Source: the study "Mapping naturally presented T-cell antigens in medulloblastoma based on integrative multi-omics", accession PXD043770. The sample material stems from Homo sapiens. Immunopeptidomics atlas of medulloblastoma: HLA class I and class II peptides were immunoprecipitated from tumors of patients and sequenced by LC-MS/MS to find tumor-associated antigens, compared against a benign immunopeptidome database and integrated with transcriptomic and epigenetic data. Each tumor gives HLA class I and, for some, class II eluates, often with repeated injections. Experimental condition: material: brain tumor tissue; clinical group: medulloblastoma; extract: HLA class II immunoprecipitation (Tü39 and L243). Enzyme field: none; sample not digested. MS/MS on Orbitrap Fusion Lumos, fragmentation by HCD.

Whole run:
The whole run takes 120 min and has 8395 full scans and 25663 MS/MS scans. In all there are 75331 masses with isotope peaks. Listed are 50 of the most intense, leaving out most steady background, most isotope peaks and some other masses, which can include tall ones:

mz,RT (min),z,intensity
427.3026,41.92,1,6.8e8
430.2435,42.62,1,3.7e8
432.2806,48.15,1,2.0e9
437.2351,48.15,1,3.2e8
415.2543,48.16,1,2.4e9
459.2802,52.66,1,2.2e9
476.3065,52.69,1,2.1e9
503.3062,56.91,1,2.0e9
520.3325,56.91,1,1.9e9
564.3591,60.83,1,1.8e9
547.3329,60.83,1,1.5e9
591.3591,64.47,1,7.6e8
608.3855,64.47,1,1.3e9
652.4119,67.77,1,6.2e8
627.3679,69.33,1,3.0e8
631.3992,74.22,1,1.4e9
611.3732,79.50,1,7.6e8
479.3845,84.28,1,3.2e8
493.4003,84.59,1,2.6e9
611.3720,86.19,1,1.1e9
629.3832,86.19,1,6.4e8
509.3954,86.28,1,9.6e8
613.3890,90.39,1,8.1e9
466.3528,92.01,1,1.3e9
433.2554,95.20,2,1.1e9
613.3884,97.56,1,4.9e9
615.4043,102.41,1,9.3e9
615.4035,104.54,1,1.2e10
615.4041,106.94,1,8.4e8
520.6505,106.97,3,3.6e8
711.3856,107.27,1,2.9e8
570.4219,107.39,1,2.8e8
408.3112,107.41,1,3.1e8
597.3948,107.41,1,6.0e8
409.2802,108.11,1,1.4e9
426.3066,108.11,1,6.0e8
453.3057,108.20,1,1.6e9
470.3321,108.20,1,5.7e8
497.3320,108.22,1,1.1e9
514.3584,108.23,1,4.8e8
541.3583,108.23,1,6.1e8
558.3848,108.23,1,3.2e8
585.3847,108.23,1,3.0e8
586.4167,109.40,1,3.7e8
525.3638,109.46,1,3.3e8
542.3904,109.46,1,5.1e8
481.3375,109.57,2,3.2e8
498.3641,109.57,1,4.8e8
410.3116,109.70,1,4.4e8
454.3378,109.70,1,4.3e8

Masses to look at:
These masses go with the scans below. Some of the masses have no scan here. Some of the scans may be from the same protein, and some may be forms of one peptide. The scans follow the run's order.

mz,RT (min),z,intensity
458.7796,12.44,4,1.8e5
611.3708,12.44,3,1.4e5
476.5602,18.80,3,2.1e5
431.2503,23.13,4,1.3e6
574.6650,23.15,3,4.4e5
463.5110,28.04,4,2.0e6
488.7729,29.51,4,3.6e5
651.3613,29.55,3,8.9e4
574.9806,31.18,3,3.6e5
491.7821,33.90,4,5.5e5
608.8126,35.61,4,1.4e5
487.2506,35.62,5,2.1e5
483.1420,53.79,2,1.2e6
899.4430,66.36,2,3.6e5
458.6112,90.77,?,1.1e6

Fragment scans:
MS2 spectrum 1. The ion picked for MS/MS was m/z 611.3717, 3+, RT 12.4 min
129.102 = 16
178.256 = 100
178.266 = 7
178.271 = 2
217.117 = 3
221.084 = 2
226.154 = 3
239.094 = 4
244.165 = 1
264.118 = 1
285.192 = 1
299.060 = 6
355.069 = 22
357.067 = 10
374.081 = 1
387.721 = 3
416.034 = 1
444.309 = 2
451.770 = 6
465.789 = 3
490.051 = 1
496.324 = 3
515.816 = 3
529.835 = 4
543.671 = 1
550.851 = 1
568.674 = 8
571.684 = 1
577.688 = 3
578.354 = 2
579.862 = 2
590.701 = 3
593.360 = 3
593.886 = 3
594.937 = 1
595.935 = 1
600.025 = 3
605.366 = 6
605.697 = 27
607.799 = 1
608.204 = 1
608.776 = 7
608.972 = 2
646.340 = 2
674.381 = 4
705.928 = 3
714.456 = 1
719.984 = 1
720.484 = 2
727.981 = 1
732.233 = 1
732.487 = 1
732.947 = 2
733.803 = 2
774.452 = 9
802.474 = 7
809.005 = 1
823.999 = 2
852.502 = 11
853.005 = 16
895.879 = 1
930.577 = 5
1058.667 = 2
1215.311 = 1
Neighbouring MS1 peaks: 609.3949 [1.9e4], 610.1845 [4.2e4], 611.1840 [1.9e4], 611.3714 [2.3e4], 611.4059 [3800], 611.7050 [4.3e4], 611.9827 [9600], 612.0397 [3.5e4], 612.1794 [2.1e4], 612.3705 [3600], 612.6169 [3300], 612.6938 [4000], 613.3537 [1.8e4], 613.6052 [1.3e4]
Assignment: KGVHSHKKKKIRTSPT (0.99)
From: Large ribosomal subunit protein uL23 (RPL23A, P62750)
Fragment matches: 217.117 = y_2; 285.192 = b_3; 387.721 = b_7 2+; 451.770 = b_8 2+; 465.789 = y_8 2+; 515.816 = b_9 2+; 529.835 = y_9 2+; 568.674 = y_15 3+; 579.862 = b_10 2+; 593.886 = y_10 2+; 605.366 = parent-H2O 3+; 605.697 = parent-NH3 3+; 646.340 = b_6; 674.381 = y_6; 705.928 = y_12 2+; 714.456 = b_12 2+; 802.474 = y_7; 823.999 = y_14 2+; 852.502 = y_15 2+; 853.005 = y_15 2+ isotope; 930.577 = y_8; 1058.667 = y_9

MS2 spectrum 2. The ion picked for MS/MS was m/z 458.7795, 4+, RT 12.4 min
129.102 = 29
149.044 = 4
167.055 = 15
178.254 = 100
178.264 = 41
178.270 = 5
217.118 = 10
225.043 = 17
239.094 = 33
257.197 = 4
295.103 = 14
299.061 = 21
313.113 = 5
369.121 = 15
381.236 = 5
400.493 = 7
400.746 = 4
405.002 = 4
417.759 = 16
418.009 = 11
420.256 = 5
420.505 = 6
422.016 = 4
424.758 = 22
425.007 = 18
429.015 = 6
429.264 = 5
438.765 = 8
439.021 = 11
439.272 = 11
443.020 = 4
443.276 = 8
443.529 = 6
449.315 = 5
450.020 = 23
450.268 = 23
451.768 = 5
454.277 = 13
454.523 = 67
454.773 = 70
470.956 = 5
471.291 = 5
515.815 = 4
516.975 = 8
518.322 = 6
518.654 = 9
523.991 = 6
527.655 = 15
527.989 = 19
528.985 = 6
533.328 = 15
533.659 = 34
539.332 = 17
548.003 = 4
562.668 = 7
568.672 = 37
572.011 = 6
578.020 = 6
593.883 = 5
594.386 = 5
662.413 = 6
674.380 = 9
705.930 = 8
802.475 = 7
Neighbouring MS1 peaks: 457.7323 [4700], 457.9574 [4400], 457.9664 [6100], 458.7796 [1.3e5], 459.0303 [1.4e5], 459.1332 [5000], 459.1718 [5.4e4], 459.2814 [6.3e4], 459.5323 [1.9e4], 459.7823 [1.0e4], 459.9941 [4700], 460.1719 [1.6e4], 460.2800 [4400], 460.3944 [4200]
Same neutral mass as scan 1, at another charge and at about the same time. Shared peaks include scan 1's b_8 2+, b_9 2+, y_2, y_6, y_7, y_10 2+, y_12 2+ and y_15 3+.
Assignment: KGVHSHKKKKIRTSPT (0.99)
From: Large ribosomal subunit protein uL23 (RPL23A, P62750)
Fragment matches: 217.118 = y_2; 257.197 = a_3; 451.768 = b_8 2+; 454.277 = parent-H2O 4+; 454.523 = parent-NH3 4+; 454.773 = parent-NH3 4+ isotope; 470.956 = y_12 3+; 471.291 = y_12 3+ isotope; 515.815 = b_9 2+; 539.332 = b_14 3+; 568.672 = y_15 3+; 593.883 = y_10 2+; 594.386 = y_10 2+ isotope; 662.413 = y_11 2+; 674.380 = y_6; 705.930 = y_12 2+; 802.475 = y_7

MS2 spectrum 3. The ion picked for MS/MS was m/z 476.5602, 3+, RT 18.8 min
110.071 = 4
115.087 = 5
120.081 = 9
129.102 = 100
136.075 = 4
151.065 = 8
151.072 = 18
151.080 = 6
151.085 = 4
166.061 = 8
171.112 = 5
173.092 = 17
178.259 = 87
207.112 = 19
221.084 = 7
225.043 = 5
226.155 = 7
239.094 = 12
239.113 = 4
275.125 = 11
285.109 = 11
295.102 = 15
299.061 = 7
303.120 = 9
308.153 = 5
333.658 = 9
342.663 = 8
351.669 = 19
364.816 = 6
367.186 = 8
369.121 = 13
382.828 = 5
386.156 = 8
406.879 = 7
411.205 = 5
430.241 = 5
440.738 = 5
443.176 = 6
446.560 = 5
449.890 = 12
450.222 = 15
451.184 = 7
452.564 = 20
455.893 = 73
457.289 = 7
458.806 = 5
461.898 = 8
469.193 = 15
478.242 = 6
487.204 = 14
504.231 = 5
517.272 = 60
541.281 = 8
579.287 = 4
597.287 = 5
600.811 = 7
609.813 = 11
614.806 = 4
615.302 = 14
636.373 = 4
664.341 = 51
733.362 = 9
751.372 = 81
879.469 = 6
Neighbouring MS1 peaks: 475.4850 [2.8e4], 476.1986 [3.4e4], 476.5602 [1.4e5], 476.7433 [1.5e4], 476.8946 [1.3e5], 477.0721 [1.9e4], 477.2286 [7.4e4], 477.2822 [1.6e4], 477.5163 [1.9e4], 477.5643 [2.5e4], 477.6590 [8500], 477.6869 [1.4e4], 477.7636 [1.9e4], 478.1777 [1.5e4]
Assignment: no reliable match

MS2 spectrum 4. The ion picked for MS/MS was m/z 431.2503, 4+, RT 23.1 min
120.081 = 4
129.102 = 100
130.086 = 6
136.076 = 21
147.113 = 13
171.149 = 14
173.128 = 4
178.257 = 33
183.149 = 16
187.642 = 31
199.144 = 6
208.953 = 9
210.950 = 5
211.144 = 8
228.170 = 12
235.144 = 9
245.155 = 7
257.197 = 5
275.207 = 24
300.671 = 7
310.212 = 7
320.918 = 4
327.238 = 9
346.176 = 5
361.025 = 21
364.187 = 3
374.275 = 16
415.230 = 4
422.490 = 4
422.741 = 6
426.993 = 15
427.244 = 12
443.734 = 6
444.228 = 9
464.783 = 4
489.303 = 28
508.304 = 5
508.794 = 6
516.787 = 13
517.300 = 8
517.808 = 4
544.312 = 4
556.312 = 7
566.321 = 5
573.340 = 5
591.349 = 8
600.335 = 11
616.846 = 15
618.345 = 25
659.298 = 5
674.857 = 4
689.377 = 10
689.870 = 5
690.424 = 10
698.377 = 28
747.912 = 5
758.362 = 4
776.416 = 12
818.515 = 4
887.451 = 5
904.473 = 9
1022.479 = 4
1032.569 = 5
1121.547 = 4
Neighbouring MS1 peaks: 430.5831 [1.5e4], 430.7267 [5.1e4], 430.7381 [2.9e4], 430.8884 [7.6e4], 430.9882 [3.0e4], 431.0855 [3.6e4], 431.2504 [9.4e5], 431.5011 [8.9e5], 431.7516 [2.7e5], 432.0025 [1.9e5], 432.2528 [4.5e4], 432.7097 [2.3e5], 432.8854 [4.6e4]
Assignment: KVVYTVKQSAEDVKK (0.99)
From: Laminin subunit beta-1 (LAMB1, P07942)
Fragment matches: 129.102 = y_1-H2O; 130.086 = y_1-NH3; 136.076 = imm. Y; 147.113 = y_1; 171.149 = int. VV-CO; 187.642 = y_3 2+; 199.144 = int. VV; 211.144 = b_2-NH3; 228.170 = b_2; 245.155 = y_4 2+; 257.197 = y_2-H2O; 275.207 = y_2; 300.671 = y_5-H2O 2+; 310.212 = b_3-NH3; 327.238 = b_3; 346.176 = int. VYT-H2O; 364.187 = int. VYT; 374.275 = y_3; 415.230 = int. KQSA; 426.993 = parent-NH3 4+; 427.244 = parent-NH3 4+ isotope; 443.734 = y_8-H2O 2+; 444.228 = y_8-NH3 2+; 464.783 = b_8-H2O 2+; 489.303 = y_4; 508.304 = b_9-H2O 2+; 508.794 = b_9-NH3 2+; 516.787 = y_9 2+; 517.300 = b_9 2+; 544.312 = b_10-NH3 2+; 566.321 = y_10 2+; 573.340 = b_5-H2O; 591.349 = b_5; 600.335 = y_5-H2O; 616.846 = y_11 2+; 618.345 = y_5; 674.857 = b_12 2+; 689.377 = y_6; 689.870 = y_12-NH3 2+; 690.424 = b_6; 698.377 = y_12 2+; 747.912 = y_13 2+; 776.416 = y_7; 818.515 = b_7; 887.451 = y_8-NH3; 904.473 = y_8; 1032.569 = y_9

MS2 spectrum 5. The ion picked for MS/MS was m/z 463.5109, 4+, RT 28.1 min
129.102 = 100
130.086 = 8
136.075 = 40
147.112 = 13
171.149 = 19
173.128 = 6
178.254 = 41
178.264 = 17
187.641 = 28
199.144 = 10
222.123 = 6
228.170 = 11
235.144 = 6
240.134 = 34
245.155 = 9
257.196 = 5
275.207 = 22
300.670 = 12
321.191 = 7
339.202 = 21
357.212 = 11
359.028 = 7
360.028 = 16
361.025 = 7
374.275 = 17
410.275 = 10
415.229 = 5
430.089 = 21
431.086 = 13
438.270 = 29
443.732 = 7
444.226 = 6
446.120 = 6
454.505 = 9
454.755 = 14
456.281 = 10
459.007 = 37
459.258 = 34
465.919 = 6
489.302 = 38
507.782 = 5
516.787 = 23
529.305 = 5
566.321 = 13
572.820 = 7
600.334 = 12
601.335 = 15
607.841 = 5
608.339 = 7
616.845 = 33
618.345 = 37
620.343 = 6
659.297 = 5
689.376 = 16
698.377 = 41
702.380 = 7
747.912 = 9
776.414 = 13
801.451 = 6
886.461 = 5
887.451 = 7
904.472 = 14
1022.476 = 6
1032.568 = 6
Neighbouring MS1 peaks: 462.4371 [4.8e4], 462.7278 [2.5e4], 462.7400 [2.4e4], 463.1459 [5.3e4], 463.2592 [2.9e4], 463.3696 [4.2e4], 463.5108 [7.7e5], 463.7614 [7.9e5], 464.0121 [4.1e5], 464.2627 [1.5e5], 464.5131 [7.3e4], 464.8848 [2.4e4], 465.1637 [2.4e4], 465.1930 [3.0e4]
Against scan 4, this peptide measures about 129.04 Da heavier. Shared peaks include that scan's y_7, y_8, y_9, y_9 2+, y_10 2+, y_11 2+, y_12 2+ and y_13 2+. Moved by the same mass: that scan's b_2 to 357.212 (b_3 here), b_3 to 456.281 (b_4 here).
Assignment: EKVVYTVKQSAEDVKK (0.99)
From: Laminin subunit beta-1 (LAMB1, P07942)
Fragment matches: 129.102 = y_1-H2O; 130.086 = y_1-NH3; 136.075 = imm. Y; 147.112 = y_1; 171.149 = int. VV-CO; 187.641 = y_3 2+; 199.144 = int. VV; 228.170 = int. KV; 240.134 = b_2-H2O; 245.155 = y_4 2+; 257.196 = y_2-H2O; 275.207 = y_2; 300.670 = y_5-H2O 2+; 339.202 = b_3-H2O; 357.212 = b_3; 374.275 = y_3; 415.229 = int. KQSA; 438.270 = b_4-H2O; 443.732 = y_8-H2O 2+; 444.226 = y_8-NH3 2+; 456.281 = b_4; 459.007 = parent-H2O 4+; 459.258 = parent-NH3 4+; 465.919 = y_12 3+; 489.302 = y_4; 507.782 = y_9-H2O 2+; 516.787 = y_9 2+; 529.305 = b_9-H2O 2+; 566.321 = y_10 2+; 572.820 = b_10-H2O 2+; 600.334 = y_5-H2O; 601.335 = b_5-H2O; 607.841 = y_11-H2O 2+; 608.339 = b_11-H2O 2+; 616.845 = y_11 2+; 618.345 = y_5; 689.376 = y_6; 698.377 = y_12 2+; 702.380 = b_6-H2O; 747.912 = y_13 2+; 776.414 = y_7; 801.451 = b_7-H2O; 886.461 = y_8-H2O; 887.451 = y_8-NH3; 904.472 = y_8; 1032.568 = y_9

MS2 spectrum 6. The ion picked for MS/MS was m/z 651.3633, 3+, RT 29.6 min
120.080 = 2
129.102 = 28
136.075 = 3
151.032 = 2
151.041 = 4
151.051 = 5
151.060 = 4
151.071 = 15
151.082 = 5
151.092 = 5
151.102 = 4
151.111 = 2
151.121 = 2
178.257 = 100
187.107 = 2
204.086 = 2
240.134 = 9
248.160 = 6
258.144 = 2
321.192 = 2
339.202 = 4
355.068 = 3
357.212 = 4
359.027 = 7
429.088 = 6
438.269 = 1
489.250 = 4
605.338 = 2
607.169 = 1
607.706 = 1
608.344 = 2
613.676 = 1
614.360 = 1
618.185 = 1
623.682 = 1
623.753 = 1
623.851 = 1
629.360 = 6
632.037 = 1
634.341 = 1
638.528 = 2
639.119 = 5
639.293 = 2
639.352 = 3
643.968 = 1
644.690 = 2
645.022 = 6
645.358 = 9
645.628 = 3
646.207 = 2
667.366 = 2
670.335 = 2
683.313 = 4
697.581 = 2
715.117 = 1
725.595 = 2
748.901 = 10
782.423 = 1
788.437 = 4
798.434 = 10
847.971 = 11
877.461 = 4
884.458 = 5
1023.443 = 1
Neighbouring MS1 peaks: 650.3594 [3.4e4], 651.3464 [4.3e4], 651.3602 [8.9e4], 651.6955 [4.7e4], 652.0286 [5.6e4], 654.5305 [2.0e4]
Compared with scan 5, this peptide measures about 101.05 Da heavier. Recurring here: scan 5's b_3. Shifted by that mass, divided by the ion's charge: that scan's y_1 to 248.160 (y_2 here), y_7 to 877.461 (y_8 here), y_11 2+ to 667.366 (y_12 2+ here), y_12 2+ to 748.901 (y_13 2+ here), y_13 2+ to 798.434 (y_14 2+ here).
Assignment: EKVVYTVKQSAEDVKKT (0.90)
From: Laminin subunit beta-1 (LAMB1, P07942)
Fragment matches: 136.075 = imm. Y; 240.134 = b_2-H2O; 248.160 = y_2; 258.144 = b_2; 339.202 = b_3-H2O; 357.212 = b_3; 438.269 = b_4-H2O; 608.344 = b_11-H2O 2+; 645.358 = parent-H2O 3+; 667.366 = y_12 2+; 748.901 = y_13 2+; 798.434 = y_14 2+; 847.971 = y_15 2+; 877.461 = y_8

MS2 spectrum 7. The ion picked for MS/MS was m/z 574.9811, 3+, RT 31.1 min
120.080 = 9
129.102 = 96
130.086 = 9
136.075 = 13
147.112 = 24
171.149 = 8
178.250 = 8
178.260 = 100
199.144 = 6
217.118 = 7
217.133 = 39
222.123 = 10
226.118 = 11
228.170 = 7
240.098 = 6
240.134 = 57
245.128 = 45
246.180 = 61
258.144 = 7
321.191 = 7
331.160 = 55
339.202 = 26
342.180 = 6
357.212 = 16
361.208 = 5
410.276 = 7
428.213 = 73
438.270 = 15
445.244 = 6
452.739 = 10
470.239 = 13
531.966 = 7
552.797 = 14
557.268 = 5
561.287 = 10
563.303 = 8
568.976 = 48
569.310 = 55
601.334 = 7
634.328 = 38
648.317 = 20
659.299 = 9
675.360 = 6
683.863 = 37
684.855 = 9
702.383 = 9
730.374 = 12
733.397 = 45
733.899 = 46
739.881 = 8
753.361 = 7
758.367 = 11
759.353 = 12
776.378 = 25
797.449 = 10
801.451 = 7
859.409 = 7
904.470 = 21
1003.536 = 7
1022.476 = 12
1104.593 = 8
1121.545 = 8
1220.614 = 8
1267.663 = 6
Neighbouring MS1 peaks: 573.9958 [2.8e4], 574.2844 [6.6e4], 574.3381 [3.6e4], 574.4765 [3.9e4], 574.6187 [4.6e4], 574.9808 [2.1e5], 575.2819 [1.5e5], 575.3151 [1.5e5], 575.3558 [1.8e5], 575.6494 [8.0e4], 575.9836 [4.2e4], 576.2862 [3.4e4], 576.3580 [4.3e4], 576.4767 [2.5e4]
Compared with scan 5, the neutral mass is about 128.09 Da lighter. Recurring here: that scan's b_3 and y_1. Moved by the same mass: that scan's y_3 to 246.180 (y_2 here), y_4 to 361.208 (y_3 here), y_6 to 561.287 (y_5 here), y_7 to 648.317 (y_6 here), y_8 to 776.378 (y_7 here).
Assignment: EKVVYTVKQSAEDVK (0.99)
From: Laminin subunit beta-1 (LAMB1, P07942)
Fragment matches: 129.102 = y_1-H2O; 130.086 = y_1-NH3; 136.075 = imm. Y; 147.112 = y_1; 171.149 = int. VV-CO; 199.144 = int. VV; 228.170 = y_2-H2O; 240.134 = b_2-H2O; 246.180 = y_2; 258.144 = b_2; 339.202 = b_3-H2O; 357.212 = b_3; 361.208 = y_3; 438.270 = b_4-H2O; 452.739 = y_8 2+; 531.966 = y_14 3+; 552.797 = y_10 2+; 561.287 = y_5; 568.976 = parent-H2O 3+; 569.310 = parent-H2O 3+ isotope; 601.334 = b_5-H2O; 634.328 = y_11 2+; 648.317 = y_6; 683.863 = y_12 2+; 702.383 = b_6-H2O; 730.374 = b_13-H2O 2+; 733.397 = y_13 2+; 733.899 = y_13 2+ isotope; 758.367 = y_7-H2O; 759.353 = y_7-NH3; 776.378 = y_7; 797.449 = y_14 2+; 801.451 = b_7-H2O; 904.470 = y_8; 1003.536 = y_9; 1104.593 = y_10

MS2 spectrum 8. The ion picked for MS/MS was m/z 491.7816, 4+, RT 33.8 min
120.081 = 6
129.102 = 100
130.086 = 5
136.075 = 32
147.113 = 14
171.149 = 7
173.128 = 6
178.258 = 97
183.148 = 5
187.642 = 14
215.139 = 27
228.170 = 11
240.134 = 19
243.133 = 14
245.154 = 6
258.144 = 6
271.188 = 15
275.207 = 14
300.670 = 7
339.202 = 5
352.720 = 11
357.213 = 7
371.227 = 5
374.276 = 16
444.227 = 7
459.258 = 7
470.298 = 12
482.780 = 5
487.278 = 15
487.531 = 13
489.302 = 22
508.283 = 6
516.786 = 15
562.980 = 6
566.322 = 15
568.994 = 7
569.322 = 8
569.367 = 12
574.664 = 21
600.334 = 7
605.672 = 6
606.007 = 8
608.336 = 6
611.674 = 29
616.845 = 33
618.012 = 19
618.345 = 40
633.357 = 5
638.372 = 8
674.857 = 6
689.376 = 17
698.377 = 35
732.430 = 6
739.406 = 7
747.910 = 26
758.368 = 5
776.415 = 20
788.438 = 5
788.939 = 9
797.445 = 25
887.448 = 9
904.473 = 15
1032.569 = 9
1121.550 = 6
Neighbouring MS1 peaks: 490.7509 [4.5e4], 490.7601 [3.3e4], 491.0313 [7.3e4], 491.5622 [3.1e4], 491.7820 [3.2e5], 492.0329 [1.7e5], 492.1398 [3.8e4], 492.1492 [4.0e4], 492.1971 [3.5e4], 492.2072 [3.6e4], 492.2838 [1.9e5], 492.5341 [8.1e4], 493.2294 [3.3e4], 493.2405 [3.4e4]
Against scan 5, the neutral mass is about 113.08 Da heavier. The peaks in common include scan 5's y_7, y_8, y_9, y_9 2+, y_10 2+, y_11 2+, y_12 2+ and y_13 2+. Moved by the same mass: that scan's b_3 to 470.298 (b_4 here), b_4 to 569.367 (b_5 here).
Assignment: IEKVVYTVKQSAEDVKK (0.99)
From: Laminin subunit beta-1 (LAMB1, P07942)
Fragment matches: 129.102 = y_1-H2O; 130.086 = y_1-NH3; 136.075 = imm. Y; 147.113 = y_1; 187.642 = y_3 2+; 215.139 = a_2; 228.170 = int. KV; 240.134 = int. EK-H2O; 243.133 = b_2; 245.154 = y_4 2+; 258.144 = int. EK; 275.207 = y_2; 300.670 = y_5-H2O 2+; 339.202 = int. EKV-H2O; 357.213 = int. EKV; 371.227 = b_3; 374.276 = y_3; 444.227 = y_8-NH3 2+; 470.298 = b_4; 487.278 = parent-H2O 4+; 487.531 = parent-H2O 4+ isotope; 489.302 = y_4; 516.786 = y_9 2+; 566.322 = y_10 2+; 569.367 = b_5; 574.664 = y_15 3+; 600.334 = y_5-H2O; 608.336 = y_11-NH3 2+; 616.845 = y_11 2+; 618.345 = y_5; 638.372 = b_11 2+; 689.376 = y_6; 698.377 = y_12 2+; 732.430 = b_6; 747.910 = y_13 2+; 776.415 = y_7; 788.438 = y_14-H2O 2+; 788.939 = y_14-NH3 2+; 797.445 = y_14 2+; 887.448 = y_8-NH3; 904.473 = y_8; 1032.569 = y_9

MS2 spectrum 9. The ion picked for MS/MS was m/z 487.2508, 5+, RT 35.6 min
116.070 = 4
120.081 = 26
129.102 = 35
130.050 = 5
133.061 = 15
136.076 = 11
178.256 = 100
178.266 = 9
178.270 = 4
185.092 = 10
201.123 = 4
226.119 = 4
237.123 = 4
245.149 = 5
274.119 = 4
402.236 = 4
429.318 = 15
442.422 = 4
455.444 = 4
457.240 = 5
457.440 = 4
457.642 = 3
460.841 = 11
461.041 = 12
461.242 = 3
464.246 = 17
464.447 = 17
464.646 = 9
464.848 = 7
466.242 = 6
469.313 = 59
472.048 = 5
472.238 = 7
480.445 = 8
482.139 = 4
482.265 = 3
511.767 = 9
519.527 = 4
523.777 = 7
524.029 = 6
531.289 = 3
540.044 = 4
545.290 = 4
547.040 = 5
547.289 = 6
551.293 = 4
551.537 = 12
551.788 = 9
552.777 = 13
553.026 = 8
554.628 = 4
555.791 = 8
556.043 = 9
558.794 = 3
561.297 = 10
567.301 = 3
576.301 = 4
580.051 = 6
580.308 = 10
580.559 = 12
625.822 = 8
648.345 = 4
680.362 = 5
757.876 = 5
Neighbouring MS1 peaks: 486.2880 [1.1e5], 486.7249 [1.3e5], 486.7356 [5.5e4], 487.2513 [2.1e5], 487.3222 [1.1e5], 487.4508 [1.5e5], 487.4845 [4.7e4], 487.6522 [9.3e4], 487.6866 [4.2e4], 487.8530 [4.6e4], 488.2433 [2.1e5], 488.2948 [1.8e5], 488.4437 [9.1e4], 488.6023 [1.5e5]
Assignment: DPQGRHVKTYEVSLREKEFN (0.90)
From: DNA damage-binding protein 1 (DDB1, Q16531)
Fragment matches: 120.081 = imm. F; 133.061 = y_1; 136.076 = imm. Y; 185.092 = a_2; 464.246 = y_19 5+; 464.447 = y_19 5+ isotope; 464.646 = y_19 5+ 2nd isotope; 464.848 = y_19 5+ 3rd isotope; 511.767 = y_8 2+; 561.297 = y_9 2+; 625.822 = y_10 2+; 757.876 = y_12 2+

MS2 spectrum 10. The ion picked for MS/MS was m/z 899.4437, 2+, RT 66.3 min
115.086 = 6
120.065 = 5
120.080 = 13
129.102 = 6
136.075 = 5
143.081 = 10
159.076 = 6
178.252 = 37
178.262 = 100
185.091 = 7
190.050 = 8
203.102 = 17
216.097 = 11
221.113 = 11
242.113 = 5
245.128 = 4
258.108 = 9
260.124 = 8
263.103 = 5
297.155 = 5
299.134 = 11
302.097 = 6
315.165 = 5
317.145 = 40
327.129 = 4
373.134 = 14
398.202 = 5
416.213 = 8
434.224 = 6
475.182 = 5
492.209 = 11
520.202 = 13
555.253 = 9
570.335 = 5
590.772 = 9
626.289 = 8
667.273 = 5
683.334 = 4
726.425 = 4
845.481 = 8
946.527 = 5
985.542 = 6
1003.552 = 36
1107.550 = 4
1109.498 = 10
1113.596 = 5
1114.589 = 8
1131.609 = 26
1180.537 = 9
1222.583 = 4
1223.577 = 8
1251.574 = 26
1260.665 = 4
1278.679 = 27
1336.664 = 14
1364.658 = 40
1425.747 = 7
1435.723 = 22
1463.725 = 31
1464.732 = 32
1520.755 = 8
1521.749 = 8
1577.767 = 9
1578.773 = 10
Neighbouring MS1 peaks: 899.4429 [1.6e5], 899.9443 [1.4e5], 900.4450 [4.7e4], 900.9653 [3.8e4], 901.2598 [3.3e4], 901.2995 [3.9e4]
Assignment: AADDFFQGTRAALVGGTT (0.99)
From: Dihydropyrimidinase-related protein 1 (CRMP1, Q14194)
Fragment matches: 115.086 = a_2; 120.065 = y_1; 120.080 = imm. F; 143.081 = b_2; 159.076 = int. GT; 203.102 = y_2-H2O; 216.097 = int. GGT; 221.113 = y_2; 258.108 = b_3; 260.124 = y_3-H2O; 263.103 = int. DF; 302.097 = int. ADD; 315.165 = int. VGGT; 317.145 = y_4-H2O; 373.134 = b_4; 416.213 = y_5-H2O; 434.224 = y_5; 492.209 = a_5; 520.202 = b_5; 555.253 = b_10 2+; 590.772 = b_11 2+; 626.289 = b_12 2+; 667.273 = b_6; 845.481 = y_9; 946.527 = y_10; 985.542 = y_11-H2O; 1003.552 = y_11; 1109.498 = b_10; 1113.596 = y_12-H2O; 1114.589 = y_12-NH3; 1131.609 = y_12; 1180.537 = b_11; 1223.577 = a_12; 1251.574 = b_12; 1260.665 = y_13-H2O; 1278.679 = y_13; 1336.664 = a_13; 1364.658 = b_13; 1425.747 = y_14; 1435.723 = a_14; 1463.725 = b_14; 1464.732 = b_14 isotope; 1520.755 = b_15; 1521.749 = b_15 isotope; 1577.767 = b_16; 1578.773 = b_16 isotope

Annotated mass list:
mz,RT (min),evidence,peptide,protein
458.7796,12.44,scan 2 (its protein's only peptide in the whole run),KGVHSHKKKKIRTSPT,RPL23A (rests on one peptide)
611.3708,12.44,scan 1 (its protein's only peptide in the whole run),KGVHSHKKKKIRTSPT,RPL23A (rests on one peptide)
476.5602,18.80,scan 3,unassigned,-
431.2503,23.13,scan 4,KVVYTVKQSAEDVKK,LAMB1
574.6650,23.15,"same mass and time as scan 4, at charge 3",KVVYTVKQSAEDVKK,LAMB1
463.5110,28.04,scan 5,EKVVYTVKQSAEDVKK,LAMB1
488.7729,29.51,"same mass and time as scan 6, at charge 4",EKVVYTVKQSAEDVKKT,LAMB1
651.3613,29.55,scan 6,EKVVYTVKQSAEDVKKT,LAMB1
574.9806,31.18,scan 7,EKVVYTVKQSAEDVK,LAMB1
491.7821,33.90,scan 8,IEKVVYTVKQSAEDVKK,LAMB1
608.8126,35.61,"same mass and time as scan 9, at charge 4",DPQGRHVKTYEVSLREKEFN,DDB1
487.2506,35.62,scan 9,DPQGRHVKTYEVSLREKEFN,DDB1
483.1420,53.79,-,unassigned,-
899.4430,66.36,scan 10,AADDFFQGTRAALVGGTT,CRMP1
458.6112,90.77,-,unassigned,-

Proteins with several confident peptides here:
- Scans 4, 5, 6, 7 and 8: 5 peptides of Laminin subunit beta-1 (LAMB1, P07942). These scans cover residues 1672-1689 of its 1786 residues.